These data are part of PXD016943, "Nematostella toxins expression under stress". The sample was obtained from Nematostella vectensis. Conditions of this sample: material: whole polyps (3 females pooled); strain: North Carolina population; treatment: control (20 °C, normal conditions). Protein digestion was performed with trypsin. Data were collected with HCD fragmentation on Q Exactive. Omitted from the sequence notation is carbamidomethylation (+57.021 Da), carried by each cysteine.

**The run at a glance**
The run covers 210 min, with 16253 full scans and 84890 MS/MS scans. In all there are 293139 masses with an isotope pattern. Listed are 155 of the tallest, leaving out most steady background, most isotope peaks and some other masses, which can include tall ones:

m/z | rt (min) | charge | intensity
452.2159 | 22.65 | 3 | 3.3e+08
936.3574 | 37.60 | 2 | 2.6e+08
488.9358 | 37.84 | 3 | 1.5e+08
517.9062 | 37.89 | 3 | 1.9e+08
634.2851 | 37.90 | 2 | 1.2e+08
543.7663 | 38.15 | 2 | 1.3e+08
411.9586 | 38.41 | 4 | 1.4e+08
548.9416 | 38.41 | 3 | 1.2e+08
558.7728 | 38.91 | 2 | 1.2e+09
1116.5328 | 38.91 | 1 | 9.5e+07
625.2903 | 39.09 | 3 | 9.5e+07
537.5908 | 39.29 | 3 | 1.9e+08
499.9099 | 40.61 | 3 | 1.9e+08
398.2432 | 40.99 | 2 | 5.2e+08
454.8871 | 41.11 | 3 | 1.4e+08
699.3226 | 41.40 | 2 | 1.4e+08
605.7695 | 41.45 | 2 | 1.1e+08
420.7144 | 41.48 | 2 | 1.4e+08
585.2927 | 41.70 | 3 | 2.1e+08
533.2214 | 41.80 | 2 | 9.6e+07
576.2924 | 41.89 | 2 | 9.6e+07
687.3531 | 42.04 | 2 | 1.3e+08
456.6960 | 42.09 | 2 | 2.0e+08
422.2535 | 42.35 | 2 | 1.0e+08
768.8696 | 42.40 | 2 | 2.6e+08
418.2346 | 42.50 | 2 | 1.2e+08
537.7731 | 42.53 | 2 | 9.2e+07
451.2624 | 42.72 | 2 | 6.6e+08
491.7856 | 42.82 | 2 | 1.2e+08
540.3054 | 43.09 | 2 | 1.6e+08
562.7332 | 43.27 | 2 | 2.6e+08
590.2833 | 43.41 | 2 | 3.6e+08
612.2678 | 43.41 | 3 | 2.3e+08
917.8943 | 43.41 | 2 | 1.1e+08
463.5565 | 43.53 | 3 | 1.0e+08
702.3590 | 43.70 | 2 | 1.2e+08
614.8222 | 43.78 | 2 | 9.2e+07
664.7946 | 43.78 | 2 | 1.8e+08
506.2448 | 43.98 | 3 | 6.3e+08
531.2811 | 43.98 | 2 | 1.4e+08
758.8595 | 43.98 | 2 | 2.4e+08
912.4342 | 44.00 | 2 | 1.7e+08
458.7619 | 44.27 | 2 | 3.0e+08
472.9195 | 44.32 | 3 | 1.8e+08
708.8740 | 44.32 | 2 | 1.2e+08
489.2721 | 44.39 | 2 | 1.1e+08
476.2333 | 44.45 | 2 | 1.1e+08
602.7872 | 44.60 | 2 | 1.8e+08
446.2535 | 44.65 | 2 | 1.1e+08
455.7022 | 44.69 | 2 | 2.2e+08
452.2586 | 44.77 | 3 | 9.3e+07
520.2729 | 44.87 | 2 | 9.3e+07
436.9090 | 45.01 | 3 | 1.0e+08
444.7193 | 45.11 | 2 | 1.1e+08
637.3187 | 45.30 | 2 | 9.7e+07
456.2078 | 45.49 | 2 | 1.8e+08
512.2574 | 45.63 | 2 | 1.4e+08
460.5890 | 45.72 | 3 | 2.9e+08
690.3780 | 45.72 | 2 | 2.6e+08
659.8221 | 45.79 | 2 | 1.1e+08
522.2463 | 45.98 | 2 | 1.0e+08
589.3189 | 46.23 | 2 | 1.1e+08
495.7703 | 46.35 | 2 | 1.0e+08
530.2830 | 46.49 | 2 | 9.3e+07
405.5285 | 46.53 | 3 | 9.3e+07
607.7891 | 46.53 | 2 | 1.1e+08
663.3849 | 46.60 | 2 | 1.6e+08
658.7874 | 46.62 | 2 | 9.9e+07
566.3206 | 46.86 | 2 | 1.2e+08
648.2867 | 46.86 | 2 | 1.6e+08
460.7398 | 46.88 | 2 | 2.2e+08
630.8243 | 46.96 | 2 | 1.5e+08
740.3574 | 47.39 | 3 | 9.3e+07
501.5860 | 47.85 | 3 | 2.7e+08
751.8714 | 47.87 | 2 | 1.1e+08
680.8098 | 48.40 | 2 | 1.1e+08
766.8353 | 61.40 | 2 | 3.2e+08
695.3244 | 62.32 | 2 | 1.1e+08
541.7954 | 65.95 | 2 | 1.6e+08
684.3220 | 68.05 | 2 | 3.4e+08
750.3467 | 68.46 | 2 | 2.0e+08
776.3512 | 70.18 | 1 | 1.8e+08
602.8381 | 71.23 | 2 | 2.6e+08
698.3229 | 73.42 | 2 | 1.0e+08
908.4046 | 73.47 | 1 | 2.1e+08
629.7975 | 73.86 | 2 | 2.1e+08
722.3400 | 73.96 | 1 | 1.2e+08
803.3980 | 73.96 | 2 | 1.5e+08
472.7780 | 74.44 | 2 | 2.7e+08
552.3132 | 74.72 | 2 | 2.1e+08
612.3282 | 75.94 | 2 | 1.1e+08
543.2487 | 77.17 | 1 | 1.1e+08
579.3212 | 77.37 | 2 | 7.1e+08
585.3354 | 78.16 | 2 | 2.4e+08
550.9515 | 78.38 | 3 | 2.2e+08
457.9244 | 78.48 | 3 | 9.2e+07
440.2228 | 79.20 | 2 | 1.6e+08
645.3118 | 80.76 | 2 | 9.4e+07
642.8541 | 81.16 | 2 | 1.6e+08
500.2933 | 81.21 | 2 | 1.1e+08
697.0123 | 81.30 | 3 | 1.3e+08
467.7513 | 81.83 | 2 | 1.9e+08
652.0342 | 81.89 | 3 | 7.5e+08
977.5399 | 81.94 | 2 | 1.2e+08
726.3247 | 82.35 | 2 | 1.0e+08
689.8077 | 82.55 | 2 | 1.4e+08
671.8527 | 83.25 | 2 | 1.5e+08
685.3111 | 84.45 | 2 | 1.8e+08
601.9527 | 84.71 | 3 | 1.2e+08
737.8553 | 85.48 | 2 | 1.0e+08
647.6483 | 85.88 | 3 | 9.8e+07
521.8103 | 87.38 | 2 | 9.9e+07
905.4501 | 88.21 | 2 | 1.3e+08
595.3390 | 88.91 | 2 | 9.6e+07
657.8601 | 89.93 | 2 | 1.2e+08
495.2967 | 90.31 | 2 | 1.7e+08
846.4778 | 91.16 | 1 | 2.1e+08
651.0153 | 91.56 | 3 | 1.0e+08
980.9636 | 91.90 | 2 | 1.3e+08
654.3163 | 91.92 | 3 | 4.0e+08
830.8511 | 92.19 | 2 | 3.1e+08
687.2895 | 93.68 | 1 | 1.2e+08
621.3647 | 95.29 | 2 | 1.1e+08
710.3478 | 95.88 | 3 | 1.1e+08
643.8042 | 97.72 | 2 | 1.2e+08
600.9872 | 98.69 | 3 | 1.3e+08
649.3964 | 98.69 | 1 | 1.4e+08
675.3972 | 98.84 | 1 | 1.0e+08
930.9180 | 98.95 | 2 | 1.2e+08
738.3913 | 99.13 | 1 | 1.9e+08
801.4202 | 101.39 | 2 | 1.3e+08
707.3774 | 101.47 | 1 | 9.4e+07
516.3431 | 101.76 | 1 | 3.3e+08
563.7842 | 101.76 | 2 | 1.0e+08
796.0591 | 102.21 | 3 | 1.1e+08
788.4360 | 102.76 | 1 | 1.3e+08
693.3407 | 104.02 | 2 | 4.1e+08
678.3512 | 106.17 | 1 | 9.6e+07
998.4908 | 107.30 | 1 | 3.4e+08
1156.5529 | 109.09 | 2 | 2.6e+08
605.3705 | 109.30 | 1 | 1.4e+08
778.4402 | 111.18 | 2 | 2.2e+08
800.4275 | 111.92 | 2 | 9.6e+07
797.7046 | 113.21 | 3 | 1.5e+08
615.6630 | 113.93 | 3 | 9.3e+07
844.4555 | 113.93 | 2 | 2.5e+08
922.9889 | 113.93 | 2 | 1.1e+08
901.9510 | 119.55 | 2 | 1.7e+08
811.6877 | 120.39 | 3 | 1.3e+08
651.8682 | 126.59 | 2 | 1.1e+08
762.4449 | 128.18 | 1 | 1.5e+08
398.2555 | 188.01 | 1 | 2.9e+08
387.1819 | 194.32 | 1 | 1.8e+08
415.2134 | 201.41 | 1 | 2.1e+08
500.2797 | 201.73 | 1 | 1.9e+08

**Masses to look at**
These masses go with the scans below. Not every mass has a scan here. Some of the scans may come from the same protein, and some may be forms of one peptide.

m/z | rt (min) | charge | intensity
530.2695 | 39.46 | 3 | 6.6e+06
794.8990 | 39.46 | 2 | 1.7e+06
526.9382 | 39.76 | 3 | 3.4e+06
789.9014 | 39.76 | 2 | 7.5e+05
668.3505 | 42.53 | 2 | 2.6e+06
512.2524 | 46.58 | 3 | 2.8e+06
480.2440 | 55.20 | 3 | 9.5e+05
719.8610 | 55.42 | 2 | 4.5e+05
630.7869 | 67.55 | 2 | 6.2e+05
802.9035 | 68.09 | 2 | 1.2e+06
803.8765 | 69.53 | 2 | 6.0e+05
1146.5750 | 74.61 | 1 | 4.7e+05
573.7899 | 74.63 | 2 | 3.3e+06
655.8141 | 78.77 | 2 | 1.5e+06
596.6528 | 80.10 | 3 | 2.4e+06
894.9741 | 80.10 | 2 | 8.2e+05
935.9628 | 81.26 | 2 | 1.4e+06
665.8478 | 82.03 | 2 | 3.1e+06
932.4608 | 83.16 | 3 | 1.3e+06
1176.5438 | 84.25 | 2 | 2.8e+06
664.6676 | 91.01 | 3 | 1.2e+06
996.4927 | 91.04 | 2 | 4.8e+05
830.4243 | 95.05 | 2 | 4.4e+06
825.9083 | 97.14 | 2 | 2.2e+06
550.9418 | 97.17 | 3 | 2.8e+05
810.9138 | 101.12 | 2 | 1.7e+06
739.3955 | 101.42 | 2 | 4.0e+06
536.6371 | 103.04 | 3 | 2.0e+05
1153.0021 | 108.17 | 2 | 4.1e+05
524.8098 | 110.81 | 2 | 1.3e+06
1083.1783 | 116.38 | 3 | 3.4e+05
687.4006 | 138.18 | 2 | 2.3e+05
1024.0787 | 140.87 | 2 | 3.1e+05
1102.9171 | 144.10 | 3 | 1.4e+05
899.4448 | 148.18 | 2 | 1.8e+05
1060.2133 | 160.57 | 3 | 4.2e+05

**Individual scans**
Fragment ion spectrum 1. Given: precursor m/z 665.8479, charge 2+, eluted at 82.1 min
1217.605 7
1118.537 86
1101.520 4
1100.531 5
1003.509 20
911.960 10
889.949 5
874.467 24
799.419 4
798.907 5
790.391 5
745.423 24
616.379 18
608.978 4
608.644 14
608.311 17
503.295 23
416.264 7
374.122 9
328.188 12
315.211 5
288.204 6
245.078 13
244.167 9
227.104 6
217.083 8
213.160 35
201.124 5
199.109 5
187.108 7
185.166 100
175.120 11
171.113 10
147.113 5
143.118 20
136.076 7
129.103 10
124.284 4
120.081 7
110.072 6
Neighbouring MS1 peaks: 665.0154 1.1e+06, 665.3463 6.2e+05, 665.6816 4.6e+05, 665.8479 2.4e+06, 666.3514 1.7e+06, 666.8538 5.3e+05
Explained peaks: 175.120 y1; 185.166 a2; 201.124 internal-LS; 213.160 b2; 217.083 internal-DE-CO; 245.078 internal-DE; 288.204 y2; 328.188 b3; 374.122 internal-DEE; 416.264 y3; 503.295 y4; 616.379 y5; 745.423 y6; 874.467 y7; 1003.509 y8; 1100.531 y9-H2O; 1118.537 y9; 1217.605 y10
Likeliest peptide: LVDEEELSQIR
Match confidence: firm
From: Uncharacterized protein (NEMVEDRAFT_v1g197490, A7RI76)

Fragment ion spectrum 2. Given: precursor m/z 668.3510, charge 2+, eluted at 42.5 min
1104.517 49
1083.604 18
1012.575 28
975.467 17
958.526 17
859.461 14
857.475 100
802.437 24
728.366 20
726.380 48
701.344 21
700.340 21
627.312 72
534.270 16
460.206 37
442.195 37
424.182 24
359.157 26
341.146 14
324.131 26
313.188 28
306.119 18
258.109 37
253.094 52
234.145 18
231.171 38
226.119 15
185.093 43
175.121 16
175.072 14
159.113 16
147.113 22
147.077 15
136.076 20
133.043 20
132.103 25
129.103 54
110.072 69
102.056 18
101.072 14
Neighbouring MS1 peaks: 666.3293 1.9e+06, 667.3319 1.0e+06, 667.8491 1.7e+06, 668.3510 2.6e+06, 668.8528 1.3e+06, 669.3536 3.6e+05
Explained peaks: 101.072 immonium Q; 102.056 immonium E; 110.072 immonium H; 129.103 y1-H2O; 147.113 y1; 234.145 y2; 253.094 b2; 306.119 b3-H2O; 324.131 b3; 341.146 internal-QTE-H2O; 359.157 internal-QTE; 534.270 b5; 802.437 y7; 1012.575 y9; 1083.604 y10
Likeliest peptide: HDAPLPQTEISK
Match confidence: fair
From: leucine--tRNA ligase (NEMVEDRAFT_v1g107058, A7S766), if the peptide is right

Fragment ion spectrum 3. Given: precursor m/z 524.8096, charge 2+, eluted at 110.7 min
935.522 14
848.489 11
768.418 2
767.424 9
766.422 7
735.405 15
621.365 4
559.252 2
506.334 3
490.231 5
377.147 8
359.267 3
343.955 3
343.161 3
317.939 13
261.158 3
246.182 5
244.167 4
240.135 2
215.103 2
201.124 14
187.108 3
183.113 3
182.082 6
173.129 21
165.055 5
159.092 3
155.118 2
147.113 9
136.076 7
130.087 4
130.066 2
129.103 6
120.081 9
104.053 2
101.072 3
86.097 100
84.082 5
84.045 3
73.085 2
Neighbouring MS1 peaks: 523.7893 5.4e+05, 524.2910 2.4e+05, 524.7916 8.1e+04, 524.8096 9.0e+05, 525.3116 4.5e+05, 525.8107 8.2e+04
Explained peaks: 84.082 immonium K-NH3; 86.097 immonium L/I; 120.081 immonium F; 129.103 y1-H2O; 130.087 y1-NH3; 147.113 y1; 173.129 a2; 183.113 b2-H2O; 201.124 b2; 246.182 y2; 261.158 internal-FI; 343.161 internal-IND; 359.267 y3; 377.147 internal-NDF; 490.231 internal-INDF; 506.334 y4; 621.365 y5; 735.405 y6; 848.489 y7; 935.522 y8
Likeliest peptide: LSINDFIVK
Match confidence: firm
From: Acetyltransferase component of pyruvate dehydrogenase complex (NEMVEDRAFT_v1g227398, A7SQK2)

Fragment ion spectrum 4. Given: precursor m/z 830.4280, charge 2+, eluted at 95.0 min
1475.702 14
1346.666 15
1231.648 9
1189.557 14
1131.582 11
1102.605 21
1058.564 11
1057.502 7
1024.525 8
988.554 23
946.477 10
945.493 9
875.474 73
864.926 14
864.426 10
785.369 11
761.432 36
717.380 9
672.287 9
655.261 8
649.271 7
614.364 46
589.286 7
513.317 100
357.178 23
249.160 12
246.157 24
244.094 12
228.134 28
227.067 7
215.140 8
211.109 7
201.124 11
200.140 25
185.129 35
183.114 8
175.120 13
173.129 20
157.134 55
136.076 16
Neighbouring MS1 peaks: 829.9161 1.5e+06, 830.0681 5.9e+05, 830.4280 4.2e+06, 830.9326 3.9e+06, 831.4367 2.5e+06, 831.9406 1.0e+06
Explained peaks: 157.134 a2; 175.120 y1; 185.129 b2; 200.140 internal-NL-CO; 228.134 internal-NL; 244.094 internal-EN; 246.157 y2; 357.178 internal-ENL; 513.317 y5; 614.364 y6; 655.261 b6-NH3; 672.287 b6; 761.432 y7; 785.369 b7; 875.474 y8; 988.554 y9; 1102.605 y10; 1231.648 y11; 1346.666 y12
Likeliest peptide: AIEDENLNFTPGIAR
Match confidence: firm
From: Uncharacterized protein (NEMVEDRAFT_v1g197490, A7RI76)

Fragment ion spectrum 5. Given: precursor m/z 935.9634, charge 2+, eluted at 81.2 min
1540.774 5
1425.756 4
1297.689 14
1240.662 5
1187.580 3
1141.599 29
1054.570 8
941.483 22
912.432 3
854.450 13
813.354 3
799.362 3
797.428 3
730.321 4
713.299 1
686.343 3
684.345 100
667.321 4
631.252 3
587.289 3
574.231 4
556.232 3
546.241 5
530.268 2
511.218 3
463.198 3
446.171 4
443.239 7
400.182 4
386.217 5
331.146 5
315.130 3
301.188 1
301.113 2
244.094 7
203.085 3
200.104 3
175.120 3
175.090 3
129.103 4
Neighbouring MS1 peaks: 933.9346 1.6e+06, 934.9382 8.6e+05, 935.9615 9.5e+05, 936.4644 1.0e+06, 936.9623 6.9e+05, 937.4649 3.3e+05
Explained peaks: 175.090 a2; 175.120 y1; 200.104 internal-AQ; 203.085 b2; 244.094 internal-QD; 301.113 internal-DQG; 315.130 internal-AQD; 331.146 b3; 386.217 y4; 400.182 internal-DQGV; 443.239 y5; 446.171 b4; 530.268 y6; 574.231 b5; 587.289 y7; 631.252 b6; 667.321 y8-NH3; 684.345 y8; 713.299 b7-NH3; 730.321 b7; 797.428 y9; 854.450 y10; 912.432 b9-H2O; 941.483 y11; 1054.570 y12; 1141.599 y13; 1187.580 b12; 1240.662 y14; 1297.689 y15; 1425.756 y16; 1540.774 y17
Likeliest peptide: MAQDQGVSLSGIPGSGPGGR
Match confidence: firm
From: Acetyltransferase component of pyruvate dehydrogenase complex (NEMVEDRAFT_v1g227398, A7SQK2)

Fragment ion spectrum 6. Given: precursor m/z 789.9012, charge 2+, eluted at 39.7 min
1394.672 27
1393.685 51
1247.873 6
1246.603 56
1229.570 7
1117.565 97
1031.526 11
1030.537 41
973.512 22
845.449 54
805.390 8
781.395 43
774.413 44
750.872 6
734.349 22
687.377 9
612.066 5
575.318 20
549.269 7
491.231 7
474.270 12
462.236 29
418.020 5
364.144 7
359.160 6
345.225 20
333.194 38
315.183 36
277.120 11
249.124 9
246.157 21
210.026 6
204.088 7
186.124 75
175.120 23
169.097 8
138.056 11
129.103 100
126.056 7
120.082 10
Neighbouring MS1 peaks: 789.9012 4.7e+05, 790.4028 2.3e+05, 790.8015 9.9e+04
Explained peaks: 120.082 immonium F; 169.097 b2-NH3; 175.120 y1; 186.124 b2; 246.157 y2; 249.124 internal-FE-CO; 277.120 internal-FE; 315.183 b3-H2O; 333.194 b3; 345.225 y3; 359.160 b7-NH3++; 462.236 b4; 474.270 y4; 549.269 b5; 687.377 y6; 734.349 b7; 774.413 y7; 781.395 prec-NH3++; 805.390 b8; 845.449 y8; 973.512 y9; 1030.537 y10; 1117.565 y11; 1229.570 y12-NH3; 1246.603 y12; 1393.685 y13
Likeliest peptide: GKFESGQASNVEVAR
Match confidence: firm
From: Uncharacterized protein (NEMVEDRAFT_v1g197490, A7RI76)

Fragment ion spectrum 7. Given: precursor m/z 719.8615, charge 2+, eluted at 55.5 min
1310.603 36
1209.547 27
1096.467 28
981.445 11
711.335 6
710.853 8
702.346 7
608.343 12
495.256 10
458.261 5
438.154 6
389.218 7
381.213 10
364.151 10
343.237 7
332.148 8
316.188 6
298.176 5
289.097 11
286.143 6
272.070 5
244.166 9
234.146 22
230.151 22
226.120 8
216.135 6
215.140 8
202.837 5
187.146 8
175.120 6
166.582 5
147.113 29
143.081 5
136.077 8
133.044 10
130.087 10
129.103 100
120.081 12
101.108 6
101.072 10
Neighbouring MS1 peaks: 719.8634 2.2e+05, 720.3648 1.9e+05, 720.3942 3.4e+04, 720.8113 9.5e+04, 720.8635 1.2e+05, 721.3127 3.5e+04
Explained peaks: 101.108 a1; 120.081 immonium F; 129.103 y1-H2O; 130.087 y1-NH3; 147.113 y1; 187.146 internal-TI-CO; 215.140 internal-TI; 216.135 y2-H2O; 230.151 b2; 234.146 y2; 343.237 b3; 381.213 y3; 458.261 b4; 495.256 y4; 608.343 y5; 710.853 prec-H2O++; 711.335 prec-NH3++; 981.445 y8; 1096.467 y9; 1209.547 y10; 1310.603 y11
Likeliest peptide: KTIDEEDLNFSK
Match confidence: firm
From: Uncharacterized protein (NEMVEDRAFT_v1g197490, A7RI76)

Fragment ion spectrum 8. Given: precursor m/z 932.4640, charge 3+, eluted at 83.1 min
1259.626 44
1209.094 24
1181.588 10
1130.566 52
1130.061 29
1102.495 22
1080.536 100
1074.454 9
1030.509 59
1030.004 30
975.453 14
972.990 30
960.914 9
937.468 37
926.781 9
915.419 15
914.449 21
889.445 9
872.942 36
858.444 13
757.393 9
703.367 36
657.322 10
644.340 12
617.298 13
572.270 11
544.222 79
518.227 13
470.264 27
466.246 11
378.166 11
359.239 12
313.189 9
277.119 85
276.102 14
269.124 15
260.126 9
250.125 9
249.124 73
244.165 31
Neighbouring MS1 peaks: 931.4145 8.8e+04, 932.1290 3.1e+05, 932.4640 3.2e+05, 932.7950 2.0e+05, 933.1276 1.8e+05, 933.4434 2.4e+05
Explained peaks: 249.124 a2; 260.126 internal-TGT; 277.119 b2; 378.166 b3; 518.227 b5-H2O; 617.298 b6-H2O; 644.340 y12++; 703.367 y7; 872.942 y17++; 937.468 y18++; 972.990 y19++; 1030.004 y20++; 1030.509 y20++ iso1; 1080.536 y21++; 1130.061 y22++; 1130.566 y22++ iso1; 1209.094 y24++; 1259.626 y25++
Likeliest peptide: FETGTVTNAEGSVVDRDEALPTTGTAR with an M+1 precursor
Match confidence: good
From: Uncharacterized protein (NEMVEDRAFT_v1g197490, A7RI76)

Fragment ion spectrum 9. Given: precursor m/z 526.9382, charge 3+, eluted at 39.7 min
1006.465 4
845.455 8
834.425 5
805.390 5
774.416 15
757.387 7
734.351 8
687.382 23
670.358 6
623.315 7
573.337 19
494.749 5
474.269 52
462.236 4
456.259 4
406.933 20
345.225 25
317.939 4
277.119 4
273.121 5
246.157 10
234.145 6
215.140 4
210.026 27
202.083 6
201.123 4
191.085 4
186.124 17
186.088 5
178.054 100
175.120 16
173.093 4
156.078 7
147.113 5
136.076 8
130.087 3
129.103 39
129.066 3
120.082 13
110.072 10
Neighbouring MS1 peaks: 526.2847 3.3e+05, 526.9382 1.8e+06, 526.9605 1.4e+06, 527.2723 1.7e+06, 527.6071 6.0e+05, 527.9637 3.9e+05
The same neutral mass as scan 6, in a different charge state and at about the same time. The peaks in common include that scan's b8, y1, y2, y3, y4, y6, y7 and y8.
Explained peaks: 120.082 immonium F; 175.120 y1; 186.088 internal-GQ; 186.124 b2; 202.083 internal-SN; 246.157 y2; 273.121 internal-SGQ; 277.119 internal-FE; 345.225 y3; 456.259 y4-H2O; 462.236 b4; 474.269 y4; 573.337 y5; 670.358 y6-NH3; 687.382 y6; 734.351 b7; 757.387 y7-NH3; 774.416 y7; 805.390 b8; 845.455 y8; 1006.465 b10
Likeliest peptide: GKFESGQASNVEVAR
Match confidence: firm
From: Uncharacterized protein (NEMVEDRAFT_v1g197490, A7RI76)

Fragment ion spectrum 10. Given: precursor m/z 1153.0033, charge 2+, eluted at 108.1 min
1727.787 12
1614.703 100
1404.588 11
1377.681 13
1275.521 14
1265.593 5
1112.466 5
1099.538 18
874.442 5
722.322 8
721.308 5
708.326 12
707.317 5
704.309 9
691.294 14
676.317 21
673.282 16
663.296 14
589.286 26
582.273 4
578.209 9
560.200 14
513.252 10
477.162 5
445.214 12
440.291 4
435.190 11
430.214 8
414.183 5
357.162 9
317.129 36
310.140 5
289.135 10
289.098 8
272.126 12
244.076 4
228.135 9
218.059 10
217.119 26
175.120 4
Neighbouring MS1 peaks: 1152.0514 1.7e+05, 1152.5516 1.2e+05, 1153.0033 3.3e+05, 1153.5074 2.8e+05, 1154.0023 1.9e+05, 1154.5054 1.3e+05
Explained peaks: 218.059 b2; 289.135 a3; 317.129 b3; 477.162 b4; 560.200 b5-H2O; 578.209 b5; 589.286 y5; 663.296 a6; 673.282 b6-H2O; 676.317 y6; 691.294 b6; 1112.466 y9; 1275.521 y10; 1614.703 y13; 1727.787 y14
Likeliest peptide: CGVCTLPLEYCEFSPESEK
Match confidence: firm
From: Density-regulated protein (NEMVEDRAFT_v1g185620, A7S4N9)

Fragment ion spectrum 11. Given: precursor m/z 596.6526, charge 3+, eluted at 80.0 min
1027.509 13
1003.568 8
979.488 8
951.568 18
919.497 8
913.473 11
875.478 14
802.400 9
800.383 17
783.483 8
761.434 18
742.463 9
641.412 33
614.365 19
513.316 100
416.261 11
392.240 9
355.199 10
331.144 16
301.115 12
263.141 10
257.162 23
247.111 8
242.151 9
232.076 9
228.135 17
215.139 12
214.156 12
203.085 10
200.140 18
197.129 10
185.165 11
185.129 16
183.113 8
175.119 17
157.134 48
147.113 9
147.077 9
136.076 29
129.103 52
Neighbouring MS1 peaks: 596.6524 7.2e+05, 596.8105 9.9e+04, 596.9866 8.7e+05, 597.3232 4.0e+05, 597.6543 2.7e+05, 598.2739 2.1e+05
Relative to scan 4, the neutral mass is about 128.09 Da heavier. The peaks in common include scan 4's y1, y5, y6, y7 and y8. Moved by the same mass: scan 4's b6 to 800.383 (b7 here), b7 to 913.473 (b8 here).
Explained peaks: 175.119 y1; 183.113 b2-NH3; 200.140 b2; 242.151 internal-GIA; 257.162 y5++; 416.261 y4; 513.316 y5; 614.365 y6; 761.434 y7; 800.383 b7; 875.478 y8; 913.473 b8; 1027.509 b9
Likeliest peptide: KAIEDENLNFTPGIAR
Match confidence: firm
From: Uncharacterized protein (NEMVEDRAFT_v1g197490, A7RI76)

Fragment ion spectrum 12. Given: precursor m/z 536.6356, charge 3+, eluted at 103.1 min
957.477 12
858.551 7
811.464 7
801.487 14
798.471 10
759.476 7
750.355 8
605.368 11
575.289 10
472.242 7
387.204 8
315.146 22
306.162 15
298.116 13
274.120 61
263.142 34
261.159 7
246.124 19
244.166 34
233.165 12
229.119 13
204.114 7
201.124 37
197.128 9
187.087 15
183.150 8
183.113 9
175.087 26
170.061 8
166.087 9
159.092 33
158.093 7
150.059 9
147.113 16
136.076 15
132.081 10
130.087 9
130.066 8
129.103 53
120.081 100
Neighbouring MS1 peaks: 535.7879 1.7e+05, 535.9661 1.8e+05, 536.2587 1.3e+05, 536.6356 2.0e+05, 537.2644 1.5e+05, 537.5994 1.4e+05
Explained peaks: 120.081 immonium F; 129.103 y1-H2O; 130.087 y1-NH3; 147.113 y1; 159.092 immonium W; 244.166 y2; 306.162 a2; 472.242 internal-DVKE; 605.368 y5; 801.487 y7
Likeliest peptide: FWDVKEPVIFTPK with an M+2 precursor
Match confidence: fair
From: Uncharacterized protein (NEMVEDRAFT_v1g239405, A7RMN6), if the peptide is right

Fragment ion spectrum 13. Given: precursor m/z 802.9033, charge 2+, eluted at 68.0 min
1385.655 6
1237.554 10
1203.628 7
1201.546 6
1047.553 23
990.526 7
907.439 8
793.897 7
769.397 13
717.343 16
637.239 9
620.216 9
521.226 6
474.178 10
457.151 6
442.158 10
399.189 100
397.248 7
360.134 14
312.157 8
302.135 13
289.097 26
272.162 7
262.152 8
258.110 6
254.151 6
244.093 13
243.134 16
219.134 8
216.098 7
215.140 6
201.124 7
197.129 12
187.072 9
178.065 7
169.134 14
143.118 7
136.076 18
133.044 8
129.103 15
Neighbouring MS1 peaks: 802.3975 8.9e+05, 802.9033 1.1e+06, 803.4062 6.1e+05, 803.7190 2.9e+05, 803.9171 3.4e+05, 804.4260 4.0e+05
Explained peaks: 129.103 y1-H2O; 136.076 immonium Y; 216.098 b2; 442.158 b5-NH3; 793.897 prec-H2O++; 990.526 y8; 1047.553 y9; 1203.628 y11
Likeliest peptide: QSGEGVGPQEYNVIK
Match confidence: good
From: leucine--tRNA ligase (NEMVEDRAFT_v1g107058, A7S766)

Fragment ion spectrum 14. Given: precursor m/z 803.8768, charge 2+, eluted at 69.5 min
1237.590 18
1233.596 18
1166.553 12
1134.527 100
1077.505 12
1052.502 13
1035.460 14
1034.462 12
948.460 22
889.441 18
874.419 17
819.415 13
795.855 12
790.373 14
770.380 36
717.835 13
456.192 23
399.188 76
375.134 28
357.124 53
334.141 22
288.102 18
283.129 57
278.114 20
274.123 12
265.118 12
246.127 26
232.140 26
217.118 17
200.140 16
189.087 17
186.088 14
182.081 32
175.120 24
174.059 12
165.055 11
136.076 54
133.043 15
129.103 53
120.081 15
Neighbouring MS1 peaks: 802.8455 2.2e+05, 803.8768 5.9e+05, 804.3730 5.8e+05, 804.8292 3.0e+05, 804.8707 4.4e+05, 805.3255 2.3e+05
Explained peaks: 120.081 immonium F; 136.076 immonium Y; 182.081 y1; 200.140 b2; 265.118 y2-H2O; 283.129 y2; 790.373 b7; 889.441 b8; 1052.502 b9; 1166.553 b10; 1237.590 b11
Likeliest peptide: AKFEQGEVYNASTY
Match confidence: firm
From: Uncharacterized protein (NEMVEDRAFT_v1g197490, A7RI76)

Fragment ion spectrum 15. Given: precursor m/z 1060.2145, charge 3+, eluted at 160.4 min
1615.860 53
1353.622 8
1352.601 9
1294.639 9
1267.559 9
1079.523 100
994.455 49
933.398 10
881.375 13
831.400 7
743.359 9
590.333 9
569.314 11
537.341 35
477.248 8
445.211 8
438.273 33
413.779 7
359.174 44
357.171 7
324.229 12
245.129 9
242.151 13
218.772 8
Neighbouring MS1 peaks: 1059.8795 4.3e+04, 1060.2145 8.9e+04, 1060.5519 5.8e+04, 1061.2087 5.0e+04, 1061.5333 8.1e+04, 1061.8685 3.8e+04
Explained peaks: 245.129 internal-PF; 324.229 internal-IPI; 359.174 internal-PFN; 438.273 internal-PIIN; 445.211 internal-EMAL; 477.248 y4; 537.341 internal-PIINV; 590.333 y5; 881.375 b8; 994.455 b9; 1079.523 y10; 1352.601 b12; 1615.860 y15
Likeliest peptide: YGITDEMALPFNPIPIINVPGYGDLCAVK with an M+1 precursor
Match confidence: good
From: leucine--tRNA ligase (NEMVEDRAFT_v1g107058, A7S766)

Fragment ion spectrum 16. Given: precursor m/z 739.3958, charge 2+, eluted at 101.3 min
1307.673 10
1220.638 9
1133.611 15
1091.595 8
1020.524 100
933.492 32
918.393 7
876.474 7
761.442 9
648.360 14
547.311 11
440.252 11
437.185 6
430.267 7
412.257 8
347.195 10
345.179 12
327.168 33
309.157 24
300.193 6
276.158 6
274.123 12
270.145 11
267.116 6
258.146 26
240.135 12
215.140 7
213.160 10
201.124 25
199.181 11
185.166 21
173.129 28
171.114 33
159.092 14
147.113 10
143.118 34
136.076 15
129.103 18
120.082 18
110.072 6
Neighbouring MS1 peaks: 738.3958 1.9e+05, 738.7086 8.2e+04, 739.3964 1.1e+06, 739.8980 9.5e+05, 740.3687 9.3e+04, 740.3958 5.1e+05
Explained peaks: 129.103 y1-H2O; 143.118 a2; 147.113 y1; 171.114 b2; 173.129 internal-LS-CO; 201.124 internal-LS; 215.140 internal-IT; 240.135 b3-H2O; 258.146 b3; 276.158 y2; 327.168 b4-H2O; 345.179 b4; 347.195 y3; 440.252 b5-H2O; 547.311 y5; 648.360 y6; 761.442 y7; 876.474 y8; 933.492 y9; 1020.524 y10; 1133.611 y11; 1220.638 y12; 1307.673 y13
Likeliest peptide: GLSSISGDITSLAEK
Match confidence: firm
From: Acetyltransferase component of pyruvate dehydrogenase complex (NEMVEDRAFT_v1g227398, A7SQK2)

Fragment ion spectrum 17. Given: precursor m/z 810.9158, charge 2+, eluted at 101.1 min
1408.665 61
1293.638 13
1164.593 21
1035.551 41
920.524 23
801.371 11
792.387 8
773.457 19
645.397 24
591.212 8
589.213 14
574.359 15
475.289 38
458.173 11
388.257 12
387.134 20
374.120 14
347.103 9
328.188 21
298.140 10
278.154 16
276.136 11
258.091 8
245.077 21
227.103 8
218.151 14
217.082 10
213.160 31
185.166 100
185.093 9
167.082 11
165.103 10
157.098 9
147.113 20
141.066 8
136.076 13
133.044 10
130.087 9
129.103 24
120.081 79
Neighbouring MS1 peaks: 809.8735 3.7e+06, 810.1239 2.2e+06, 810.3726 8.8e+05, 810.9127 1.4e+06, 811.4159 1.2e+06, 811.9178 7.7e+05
Explained peaks: 120.081 immonium F; 129.103 y1-H2O; 130.087 y1-NH3; 147.113 y1; 185.166 a2; 213.160 b2; 217.082 internal-DE-CO; 218.151 y2; 245.077 internal-DE; 276.136 internal-FQ; 328.188 b3; 374.120 internal-DEE; 388.257 y4; 475.289 y5; 574.359 y6; 645.397 y7; 773.457 y8; 920.524 y9; 1035.551 y10; 1164.593 y11; 1293.638 y12; 1408.665 y13
Likeliest peptide: VIDEEDFQAVSGLAK
Match confidence: firm
From: Uncharacterized protein (NEMVEDRAFT_v1g197490, A7RI76)

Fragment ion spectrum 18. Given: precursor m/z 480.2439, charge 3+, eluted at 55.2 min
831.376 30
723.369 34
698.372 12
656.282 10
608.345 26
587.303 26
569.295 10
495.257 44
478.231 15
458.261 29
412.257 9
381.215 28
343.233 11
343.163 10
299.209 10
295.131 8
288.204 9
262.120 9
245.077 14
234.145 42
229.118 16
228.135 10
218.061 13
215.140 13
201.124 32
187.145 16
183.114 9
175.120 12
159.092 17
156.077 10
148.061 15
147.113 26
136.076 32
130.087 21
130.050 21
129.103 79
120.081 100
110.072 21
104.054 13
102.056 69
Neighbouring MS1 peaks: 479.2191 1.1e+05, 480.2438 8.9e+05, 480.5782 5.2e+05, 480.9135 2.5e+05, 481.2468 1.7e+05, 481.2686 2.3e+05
The same neutral mass as scan 7, in a different charge state and at about the same time. The peaks in common include that scan's b3, b4, y1, y2, y3, y4 and y5.
Explained peaks: 102.056 immonium E; 120.081 immonium F; 129.103 y1-H2O; 130.087 y1-NH3; 147.113 y1; 187.145 internal-TI-CO; 201.124 internal-ID-CO; 215.140 internal-TI; 228.135 internal-LN; 229.118 internal-ID; 234.145 y2; 245.077 internal-DE; 262.120 internal-NF; 343.163 internal-DLN; 343.233 b3; 381.215 y3; 458.261 b4; 478.231 y4-NH3; 495.257 y4; 569.295 b5-H2O; 587.303 b5; 608.345 y5; 723.369 y6; 831.376 b7
Likeliest peptide: KTIDEEDLNFSK
Match confidence: firm
From: Uncharacterized protein (NEMVEDRAFT_v1g197490, A7RI76)

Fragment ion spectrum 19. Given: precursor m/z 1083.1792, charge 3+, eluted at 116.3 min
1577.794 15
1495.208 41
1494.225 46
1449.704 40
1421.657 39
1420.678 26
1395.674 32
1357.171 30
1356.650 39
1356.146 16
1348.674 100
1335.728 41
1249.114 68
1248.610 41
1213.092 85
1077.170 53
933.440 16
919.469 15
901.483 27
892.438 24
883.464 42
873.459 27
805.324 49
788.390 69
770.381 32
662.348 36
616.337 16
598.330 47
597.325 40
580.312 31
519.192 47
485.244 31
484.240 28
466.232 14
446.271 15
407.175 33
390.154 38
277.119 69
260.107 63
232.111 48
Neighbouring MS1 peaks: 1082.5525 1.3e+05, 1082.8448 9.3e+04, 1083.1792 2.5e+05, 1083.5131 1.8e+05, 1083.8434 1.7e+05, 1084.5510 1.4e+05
Explained peaks: 232.111 a2; 260.107 b2; 277.119 internal-FE; 390.154 b3-NH3; 407.175 b3; 446.271 y4; 519.192 b4-NH3; 662.348 y6; 805.324 b7-NH3; 1077.170 prec-NH3+++; 1213.092 y21++; 1248.610 y22++; 1249.114 y22++ iso1; 1348.674 y12; 1356.146 y24++; 1356.650 y24++ iso1; 1420.678 y25++; 1449.704 y13; 1494.225 y26++; 1577.794 y14
Likeliest peptide: QMFESQAPYEVETEKTPDLMMVSEGLTR with an M+1 precursor
Match confidence: good
From: Uncharacterized protein (NEMVEDRAFT_v1g197490, A7RI76)

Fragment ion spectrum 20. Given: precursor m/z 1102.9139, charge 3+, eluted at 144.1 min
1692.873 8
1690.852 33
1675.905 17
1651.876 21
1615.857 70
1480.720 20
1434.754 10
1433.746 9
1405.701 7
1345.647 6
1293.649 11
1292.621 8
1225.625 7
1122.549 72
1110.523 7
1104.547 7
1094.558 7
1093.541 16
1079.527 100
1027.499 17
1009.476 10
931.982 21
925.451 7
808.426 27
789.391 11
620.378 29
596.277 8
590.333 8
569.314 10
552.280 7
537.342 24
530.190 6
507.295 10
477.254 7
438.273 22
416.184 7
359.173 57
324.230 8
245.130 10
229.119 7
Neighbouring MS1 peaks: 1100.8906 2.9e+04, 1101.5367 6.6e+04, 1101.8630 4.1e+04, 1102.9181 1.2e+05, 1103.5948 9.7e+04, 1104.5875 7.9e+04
Explained peaks: 229.119 internal-DL; 245.130 internal-PF; 324.230 internal-IPI; 359.173 internal-PFN; 438.273 internal-PIIN; 477.254 y4; 537.342 internal-PIINV; 569.314 internal-PFNPI; 590.333 y5; 789.391 b14++; 808.426 y15++; 925.451 y8; 1009.476 b9; 1079.527 y10; 1094.558 a10; 1104.547 b10-H2O; 1122.549 b10; 1292.621 y12; 1405.701 y13; 1480.720 b13; 1615.857 y15; 1690.852 b15
Likeliest peptide: KYGITDEMALPFNPIPIINVPGYGDLCAVK with an M+1 precursor
Match confidence: good
From: leucine--tRNA ligase (NEMVEDRAFT_v1g107058, A7S766)

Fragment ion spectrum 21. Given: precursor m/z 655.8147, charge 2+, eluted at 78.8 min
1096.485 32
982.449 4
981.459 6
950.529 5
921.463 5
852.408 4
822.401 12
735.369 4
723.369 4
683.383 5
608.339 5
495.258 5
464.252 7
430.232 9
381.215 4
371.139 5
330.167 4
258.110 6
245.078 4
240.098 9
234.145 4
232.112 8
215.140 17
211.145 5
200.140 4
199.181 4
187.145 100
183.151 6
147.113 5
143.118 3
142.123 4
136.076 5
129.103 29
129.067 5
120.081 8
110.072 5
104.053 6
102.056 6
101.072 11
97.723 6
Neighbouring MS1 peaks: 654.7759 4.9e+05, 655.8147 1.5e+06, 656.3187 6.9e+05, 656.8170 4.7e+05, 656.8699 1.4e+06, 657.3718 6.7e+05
Relative to scan 7, the neutral mass is about 128.09 Da lighter. Shared peaks include that scan's y1, y2, y3, y4, y5, y8 and y9. Shifted by that mass: scan 7's b3 to 215.140 (b2 here), b4 to 330.167 (b3 here).
Explained peaks: 102.056 immonium E; 120.081 immonium F; 129.103 y1-H2O; 147.113 y1; 187.145 a2; 215.140 b2; 234.145 y2; 245.078 internal-DE; 330.167 b3; 381.215 y3; 495.258 y4; 608.339 y5; 723.369 y6; 852.408 y7; 981.459 y8; 1096.485 y9
Likeliest peptide: TIDEEDLNFSK
Match confidence: firm
From: Uncharacterized protein (NEMVEDRAFT_v1g197490, A7RI76)

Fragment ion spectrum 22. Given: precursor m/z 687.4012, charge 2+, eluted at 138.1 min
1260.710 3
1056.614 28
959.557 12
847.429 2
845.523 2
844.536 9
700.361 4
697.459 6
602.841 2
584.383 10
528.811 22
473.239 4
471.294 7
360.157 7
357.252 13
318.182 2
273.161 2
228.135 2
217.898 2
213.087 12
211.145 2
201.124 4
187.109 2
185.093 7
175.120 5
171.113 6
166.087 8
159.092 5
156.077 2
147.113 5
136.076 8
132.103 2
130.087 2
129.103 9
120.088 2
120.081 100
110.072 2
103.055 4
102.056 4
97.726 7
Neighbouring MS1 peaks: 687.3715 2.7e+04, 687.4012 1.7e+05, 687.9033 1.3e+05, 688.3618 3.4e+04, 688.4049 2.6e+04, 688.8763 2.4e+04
Explained peaks: 120.081 immonium F; 129.103 y1-H2O; 130.087 y1-NH3; 147.113 y1; 171.113 b2; 185.093 internal-PD-CO; 211.145 internal-PL; 213.087 internal-PD; 228.135 internal-LN; 318.182 b3; 357.252 y3; 360.157 internal-FPD; 471.294 y4; 473.239 internal-PDFI; 528.811 y9++; 584.383 y5; 697.459 y6; 844.536 y7; 959.557 y8; 1056.614 y9; 1260.710 y11
Likeliest peptide: LGFPDFILNPLK
Match confidence: firm
From: Uncharacterized protein (NEMVEDRAFT_v1g239405, A7RMN6)

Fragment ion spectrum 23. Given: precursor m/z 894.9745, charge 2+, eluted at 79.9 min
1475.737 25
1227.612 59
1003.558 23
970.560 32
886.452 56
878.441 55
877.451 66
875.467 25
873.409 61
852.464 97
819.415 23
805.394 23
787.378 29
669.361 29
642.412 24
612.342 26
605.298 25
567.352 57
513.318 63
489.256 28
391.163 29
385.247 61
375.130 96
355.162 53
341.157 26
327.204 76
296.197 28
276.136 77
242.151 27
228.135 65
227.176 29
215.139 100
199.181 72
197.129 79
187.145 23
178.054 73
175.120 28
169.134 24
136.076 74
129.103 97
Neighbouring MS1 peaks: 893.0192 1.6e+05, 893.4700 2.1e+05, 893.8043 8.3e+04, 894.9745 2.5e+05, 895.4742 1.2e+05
Explained peaks: 175.120 y1; 296.197 b3-NH3; 513.318 y5; 875.467 y8; 970.560 y9-H2O; 1475.737 y13
Likeliest peptide: KAIEDENLNFTPGIAR with an M+1 precursor
Match confidence: good
From: Uncharacterized protein (NEMVEDRAFT_v1g197490, A7RI76)

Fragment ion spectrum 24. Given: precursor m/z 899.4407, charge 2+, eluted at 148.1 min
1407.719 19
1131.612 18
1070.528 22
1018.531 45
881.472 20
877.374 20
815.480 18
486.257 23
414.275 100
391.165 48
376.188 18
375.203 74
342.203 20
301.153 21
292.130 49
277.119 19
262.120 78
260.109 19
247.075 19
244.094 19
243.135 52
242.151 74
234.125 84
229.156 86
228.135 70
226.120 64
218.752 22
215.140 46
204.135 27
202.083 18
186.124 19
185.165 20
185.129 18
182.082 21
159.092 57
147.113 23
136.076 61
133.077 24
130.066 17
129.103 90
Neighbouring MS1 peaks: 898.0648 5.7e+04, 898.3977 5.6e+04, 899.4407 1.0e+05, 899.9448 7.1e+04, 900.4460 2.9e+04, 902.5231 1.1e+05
Explained peaks: 129.103 y1-H2O; 147.113 y1; 186.124 y2-H2O; 204.135 y2; 234.125 a2; 262.120 b2; 375.203 internal-LNF; 376.188 internal-FLD; 391.165 b3; 414.275 y4; 877.374 b7-H2O; 1018.531 y9; 1131.612 y10; 1407.719 y12
Likeliest peptide: NFEEFLDDLNFPLGK
Match confidence: firm
From: Uncharacterized protein (NEMVEDRAFT_v1g239405, A7RMN6)

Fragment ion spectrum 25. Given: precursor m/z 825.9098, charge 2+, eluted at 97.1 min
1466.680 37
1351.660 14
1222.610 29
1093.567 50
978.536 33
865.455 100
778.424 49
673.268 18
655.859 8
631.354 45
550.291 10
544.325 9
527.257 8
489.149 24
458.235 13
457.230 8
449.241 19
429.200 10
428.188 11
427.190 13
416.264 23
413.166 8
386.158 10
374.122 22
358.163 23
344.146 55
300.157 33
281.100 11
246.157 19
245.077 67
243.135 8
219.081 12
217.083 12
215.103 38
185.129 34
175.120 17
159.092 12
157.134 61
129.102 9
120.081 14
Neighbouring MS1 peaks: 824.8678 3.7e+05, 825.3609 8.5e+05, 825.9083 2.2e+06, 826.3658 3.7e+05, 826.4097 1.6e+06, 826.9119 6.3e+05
Explained peaks: 120.081 immonium F; 157.134 a2; 175.120 y1; 185.129 b2; 217.083 internal-DE-CO; 245.077 internal-DE; 246.157 y2; 300.157 b3; 358.163 internal-IDE; 374.122 internal-DEE; 416.264 y4; 429.200 b4; 489.149 internal-DEED; 544.325 y5; 631.354 y6; 673.268 b6; 778.424 y7; 865.455 y8; 978.536 y9; 1093.567 y10; 1222.610 y11; 1351.660 y12; 1466.680 y13
Likeliest peptide: AIDEEDLSFSQGLAR
Match confidence: firm
From: Uncharacterized protein (NEMVEDRAFT_v1g197490, A7RI76)

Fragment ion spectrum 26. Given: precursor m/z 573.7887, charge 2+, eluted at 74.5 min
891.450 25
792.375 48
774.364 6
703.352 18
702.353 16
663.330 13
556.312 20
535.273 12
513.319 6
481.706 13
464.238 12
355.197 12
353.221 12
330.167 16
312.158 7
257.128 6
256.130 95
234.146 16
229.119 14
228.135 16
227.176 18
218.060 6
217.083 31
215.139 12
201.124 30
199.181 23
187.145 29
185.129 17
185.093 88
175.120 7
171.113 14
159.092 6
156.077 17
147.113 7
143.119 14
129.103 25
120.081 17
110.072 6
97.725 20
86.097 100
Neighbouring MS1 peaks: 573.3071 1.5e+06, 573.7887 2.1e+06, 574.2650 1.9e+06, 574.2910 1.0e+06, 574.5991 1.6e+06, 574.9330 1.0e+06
Explained peaks: 129.103 y1-H2O; 143.119 internal-AV-CO; 147.113 y1; 171.113 internal-AV; 185.093 b2; 201.124 internal-VE-CO; 217.083 internal-ES; 228.135 a3; 229.119 internal-VE; 234.146 y2; 256.130 b3; 355.197 b4; 464.238 y4; 535.273 y5; 663.330 y6; 774.364 y7-H2O; 792.375 y7; 891.450 y8
Likeliest peptide: (+42.01)-AAAVEQATESK
Match confidence: firm
From: Density-regulated protein (NEMVEDRAFT_v1g185620, A7S4N9)

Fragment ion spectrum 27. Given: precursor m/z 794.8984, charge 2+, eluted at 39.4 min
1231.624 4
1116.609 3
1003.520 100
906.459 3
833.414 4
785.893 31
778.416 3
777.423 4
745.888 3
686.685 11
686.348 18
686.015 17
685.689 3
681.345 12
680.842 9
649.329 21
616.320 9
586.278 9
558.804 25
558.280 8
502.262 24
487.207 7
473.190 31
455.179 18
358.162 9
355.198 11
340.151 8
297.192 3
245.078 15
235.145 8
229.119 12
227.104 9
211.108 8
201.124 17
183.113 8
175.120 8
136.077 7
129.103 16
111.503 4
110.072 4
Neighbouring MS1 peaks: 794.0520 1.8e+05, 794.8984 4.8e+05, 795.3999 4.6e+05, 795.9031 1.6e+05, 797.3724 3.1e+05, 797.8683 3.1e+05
Explained peaks: 175.120 y1; 201.124 a2; 211.108 b2-H2O; 227.104 internal-PE; 229.119 b2; 245.078 internal-ED; 340.151 b3-H2O; 355.198 internal-PEK; 358.162 b3; 455.179 b4-H2O; 473.190 b4; 502.262 y10++; 558.280 a5; 558.804 y11++; 586.278 b5; 616.320 y12++; 649.329 y7; 680.842 y13++; 681.345 y13++ iso1; 777.423 y8; 785.893 prec-H2O++; 906.459 y9; 1003.520 y10; 1116.609 y11; 1231.624 y12
Likeliest peptide: EVEDLPEKGTASSAR
Match confidence: firm
From: Uncharacterized protein (NEMVEDRAFT_v1g197490, A7RI76)

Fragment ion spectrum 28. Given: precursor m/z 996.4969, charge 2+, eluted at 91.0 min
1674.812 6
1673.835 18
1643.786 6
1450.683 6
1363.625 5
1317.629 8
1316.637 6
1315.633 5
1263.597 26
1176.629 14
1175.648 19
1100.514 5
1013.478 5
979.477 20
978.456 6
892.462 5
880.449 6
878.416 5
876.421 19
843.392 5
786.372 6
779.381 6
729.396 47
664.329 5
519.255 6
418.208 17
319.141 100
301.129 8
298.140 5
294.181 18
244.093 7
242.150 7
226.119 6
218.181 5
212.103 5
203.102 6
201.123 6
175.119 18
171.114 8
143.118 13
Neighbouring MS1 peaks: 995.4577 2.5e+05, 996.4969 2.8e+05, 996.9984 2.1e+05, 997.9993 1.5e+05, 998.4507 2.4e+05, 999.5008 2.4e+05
Explained peaks: 143.118 a2; 171.114 b2; 201.123 internal-IS; 242.150 b3; 244.093 internal-EN; 301.129 y2-H2O; 319.141 y2; 418.208 y3; 519.255 y4; 729.396 y6; 779.381 b15-NH3++; 786.372 b8; 892.462 y7; 979.477 y8; 1013.478 b10; 1100.514 b11; 1263.597 b12; 1317.629 y11-H2O; 1450.683 y12; 1673.835 b16
Likeliest peptide: GIAGDKDENISYPLTVHY
Match confidence: firm
From: Density-regulated protein (NEMVEDRAFT_v1g185620, A7S4N9)

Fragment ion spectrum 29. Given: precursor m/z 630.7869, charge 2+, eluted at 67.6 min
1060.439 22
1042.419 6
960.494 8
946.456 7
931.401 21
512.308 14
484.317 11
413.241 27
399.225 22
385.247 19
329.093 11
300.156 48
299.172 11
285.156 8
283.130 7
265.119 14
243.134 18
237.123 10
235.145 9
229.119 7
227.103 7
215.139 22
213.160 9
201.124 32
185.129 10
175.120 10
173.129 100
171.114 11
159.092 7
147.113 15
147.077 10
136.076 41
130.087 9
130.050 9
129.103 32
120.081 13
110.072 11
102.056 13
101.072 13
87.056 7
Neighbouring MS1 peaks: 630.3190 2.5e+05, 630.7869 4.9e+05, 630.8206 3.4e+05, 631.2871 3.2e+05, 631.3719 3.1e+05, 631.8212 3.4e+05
Explained peaks: 101.072 immonium Q; 102.056 immonium E; 120.081 immonium F; 129.103 y1-H2O; 130.087 y1-NH3; 136.076 immonium Y; 147.113 y1; 173.129 a2; 201.124 b2; 300.156 internal-LEG; 931.401 y7; 1042.419 y8-H2O; 1060.439 y8
Likeliest peptide: SLEGCFQYEK
Match confidence: good
From: Uncharacterized protein (NEMVEDRAFT_v1g239405, A7RMN6)

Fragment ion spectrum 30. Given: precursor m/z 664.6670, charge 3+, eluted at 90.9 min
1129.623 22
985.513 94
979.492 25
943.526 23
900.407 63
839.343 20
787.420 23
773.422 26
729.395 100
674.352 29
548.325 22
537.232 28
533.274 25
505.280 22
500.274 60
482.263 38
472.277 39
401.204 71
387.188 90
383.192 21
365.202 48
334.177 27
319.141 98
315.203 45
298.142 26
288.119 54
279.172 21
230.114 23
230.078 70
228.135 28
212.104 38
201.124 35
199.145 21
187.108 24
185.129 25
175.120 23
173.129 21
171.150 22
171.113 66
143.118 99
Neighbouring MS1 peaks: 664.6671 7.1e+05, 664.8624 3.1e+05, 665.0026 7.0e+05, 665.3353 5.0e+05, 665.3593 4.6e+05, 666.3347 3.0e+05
The same neutral mass as scan 28, at another charge and at about the same time. The peaks in common include scan 28's b2, y2, y6 and y8.
Explained peaks: 143.118 a2; 171.113 b2; 319.141 y2; 365.202 y6++; 729.395 y6; 900.407 b9; 979.492 y8
Likeliest peptide: GIAGDKDENISYPLTVHY
Match confidence: good
From: Density-regulated protein (NEMVEDRAFT_v1g185620, A7S4N9)

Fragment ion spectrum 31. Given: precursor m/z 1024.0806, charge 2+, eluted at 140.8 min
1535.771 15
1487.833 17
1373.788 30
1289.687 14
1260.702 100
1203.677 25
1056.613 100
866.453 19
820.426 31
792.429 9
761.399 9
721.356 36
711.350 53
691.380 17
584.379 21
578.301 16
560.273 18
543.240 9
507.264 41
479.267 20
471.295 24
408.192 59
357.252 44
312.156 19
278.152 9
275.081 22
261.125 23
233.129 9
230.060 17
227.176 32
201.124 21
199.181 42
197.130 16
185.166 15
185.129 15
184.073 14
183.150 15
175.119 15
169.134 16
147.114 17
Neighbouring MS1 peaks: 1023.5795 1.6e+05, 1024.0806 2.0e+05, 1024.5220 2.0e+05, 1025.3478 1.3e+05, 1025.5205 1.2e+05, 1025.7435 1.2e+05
Explained peaks: 147.114 y1; 199.181 a2; 201.124 internal-IS; 227.176 b2; 357.252 y3; 471.295 y4; 584.379 y5; 1056.613 y9; 1203.677 y10; 1260.702 y11; 1373.788 y12; 1487.833 y13
Likeliest peptide: IISSGTNLGFPDFILNPLK with an M+1 precursor
Match confidence: firm
From: Uncharacterized protein (NEMVEDRAFT_v1g239405, A7RMN6)

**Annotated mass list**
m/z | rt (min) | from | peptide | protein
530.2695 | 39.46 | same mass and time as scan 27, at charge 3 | EVEDLPEKGTASSAR | Uncharacterized protein (A7RI76)
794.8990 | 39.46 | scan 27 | EVEDLPEKGTASSAR | Uncharacterized protein (A7RI76)
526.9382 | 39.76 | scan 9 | GKFESGQASNVEVAR | Uncharacterized protein (A7RI76)
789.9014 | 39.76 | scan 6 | GKFESGQASNVEVAR | Uncharacterized protein (A7RI76)
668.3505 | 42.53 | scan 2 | HDAPLPQTEISK (uncertain) | leucine--tRNA ligase (A7S766), if the peptide is right
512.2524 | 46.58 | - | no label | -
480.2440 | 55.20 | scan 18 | KTIDEEDLNFSK | Uncharacterized protein (A7RI76)
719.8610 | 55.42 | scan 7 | KTIDEEDLNFSK | Uncharacterized protein (A7RI76)
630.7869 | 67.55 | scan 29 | SLEGCFQYEK | Uncharacterized protein (A7RMN6)
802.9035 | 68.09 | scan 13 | QSGEGVGPQEYNVIK | leucine--tRNA ligase (A7S766)
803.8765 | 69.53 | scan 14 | AKFEQGEVYNASTY | Uncharacterized protein (A7RI76)
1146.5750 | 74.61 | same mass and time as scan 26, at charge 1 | (+42.01)-AAAVEQATESK | Density-regulated protein (A7S4N9)
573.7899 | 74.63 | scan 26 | (+42.01)-AAAVEQATESK | Density-regulated protein (A7S4N9)
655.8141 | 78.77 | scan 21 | TIDEEDLNFSK | Uncharacterized protein (A7RI76)
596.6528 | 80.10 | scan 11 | KAIEDENLNFTPGIAR | Uncharacterized protein (A7RI76)
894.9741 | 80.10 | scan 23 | KAIEDENLNFTPGIAR with an M+1 precursor | Uncharacterized protein (A7RI76)
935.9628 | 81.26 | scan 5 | MAQDQGVSLSGIPGSGPGGR | Acetyltransferase component of pyruvate dehydrogenase complex (A7SQK2)
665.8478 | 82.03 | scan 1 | LVDEEELSQIR | Uncharacterized protein (A7RI76)
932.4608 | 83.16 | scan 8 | FETGTVTNAEGSVVDRDEALPTTGTAR with an M+1 precursor | Uncharacterized protein (A7RI76)
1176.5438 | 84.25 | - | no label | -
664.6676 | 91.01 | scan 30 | GIAGDKDENISYPLTVHY | Density-regulated protein (A7S4N9)
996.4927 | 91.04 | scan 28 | GIAGDKDENISYPLTVHY | Density-regulated protein (A7S4N9)
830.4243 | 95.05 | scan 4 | AIEDENLNFTPGIAR | Uncharacterized protein (A7RI76)
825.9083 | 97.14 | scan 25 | AIDEEDLSFSQGLAR | Uncharacterized protein (A7RI76)
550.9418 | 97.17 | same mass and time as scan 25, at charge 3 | AIDEEDLSFSQGLAR | Uncharacterized protein (A7RI76)
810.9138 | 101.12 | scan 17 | VIDEEDFQAVSGLAK | Uncharacterized protein (A7RI76)
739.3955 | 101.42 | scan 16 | GLSSISGDITSLAEK | Acetyltransferase component of pyruvate dehydrogenase complex (A7SQK2)
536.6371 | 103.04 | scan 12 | FWDVKEPVIFTPK with an M+2 precursor (uncertain) | Uncharacterized protein (A7RMN6), if the peptide is right
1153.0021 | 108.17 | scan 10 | CGVCTLPLEYCEFSPESEK | Density-regulated protein (A7S4N9)
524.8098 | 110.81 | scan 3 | LSINDFIVK | Acetyltransferase component of pyruvate dehydrogenase complex (A7SQK2)
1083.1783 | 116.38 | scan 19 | QMFESQAPYEVETEKTPDLMMVSEGLTR with an M+1 precursor | Uncharacterized protein (A7RI76)
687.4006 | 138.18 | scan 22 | LGFPDFILNPLK | Uncharacterized protein (A7RMN6)
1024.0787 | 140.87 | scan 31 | IISSGTNLGFPDFILNPLK with an M+1 precursor | Uncharacterized protein (A7RMN6)
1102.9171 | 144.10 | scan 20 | KYGITDEMALPFNPIPIINVPGYGDLCAVK with an M+1 precursor | leucine--tRNA ligase (A7S766)
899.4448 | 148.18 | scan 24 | NFEEFLDDLNFPLGK | Uncharacterized protein (A7RMN6)
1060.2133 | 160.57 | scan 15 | YGITDEMALPFNPIPIINVPGYGDLCAVK with an M+1 precursor | leucine--tRNA ligase (A7S766)

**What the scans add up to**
- Scans 1, 4, 6, 7, 8, 9, 11, 14, 17, 18, 19, 21, 23, 25 and 27: 12 peptides of Uncharacterized protein (NEMVEDRAFT_v1g197490, A7RI76). These scans cover residues 63-90, 111-125, 158-172, 191-204, 354-380, 522-536, 553-568, 586-600, 617-628 and 672-682 of its 937 residues.
- Scans 3, 5 and 16: 3 peptides of Acetyltransferase component of pyruvate dehydrogenase complex (NEMVEDRAFT_v1g227398, A7SQK2). These scans cover residues 138-157, 242-250 and 301-315 of its 416 residues.
- Scans 10, 26, 28 and 30: 3 peptides of Density-regulated protein (NEMVEDRAFT_v1g185620, A7S4N9). These scans cover residues 2-49 of its 188 residues.
- Scans 13, 15 and 20: 3 peptides of leucine--tRNA ligase (NEMVEDRAFT_v1g107058, A7S766). These scans cover residues 112-126 and 288-317 of its 529 residues. Scan 2 may belong here too.
- Scans 22, 24, 29 and 31: 4 peptides of Uncharacterized protein (NEMVEDRAFT_v1g239405, A7RMN6). These scans cover residues 228-246, 285-299 and 359-368 of its 405 residues. Scan 12 may belong here too.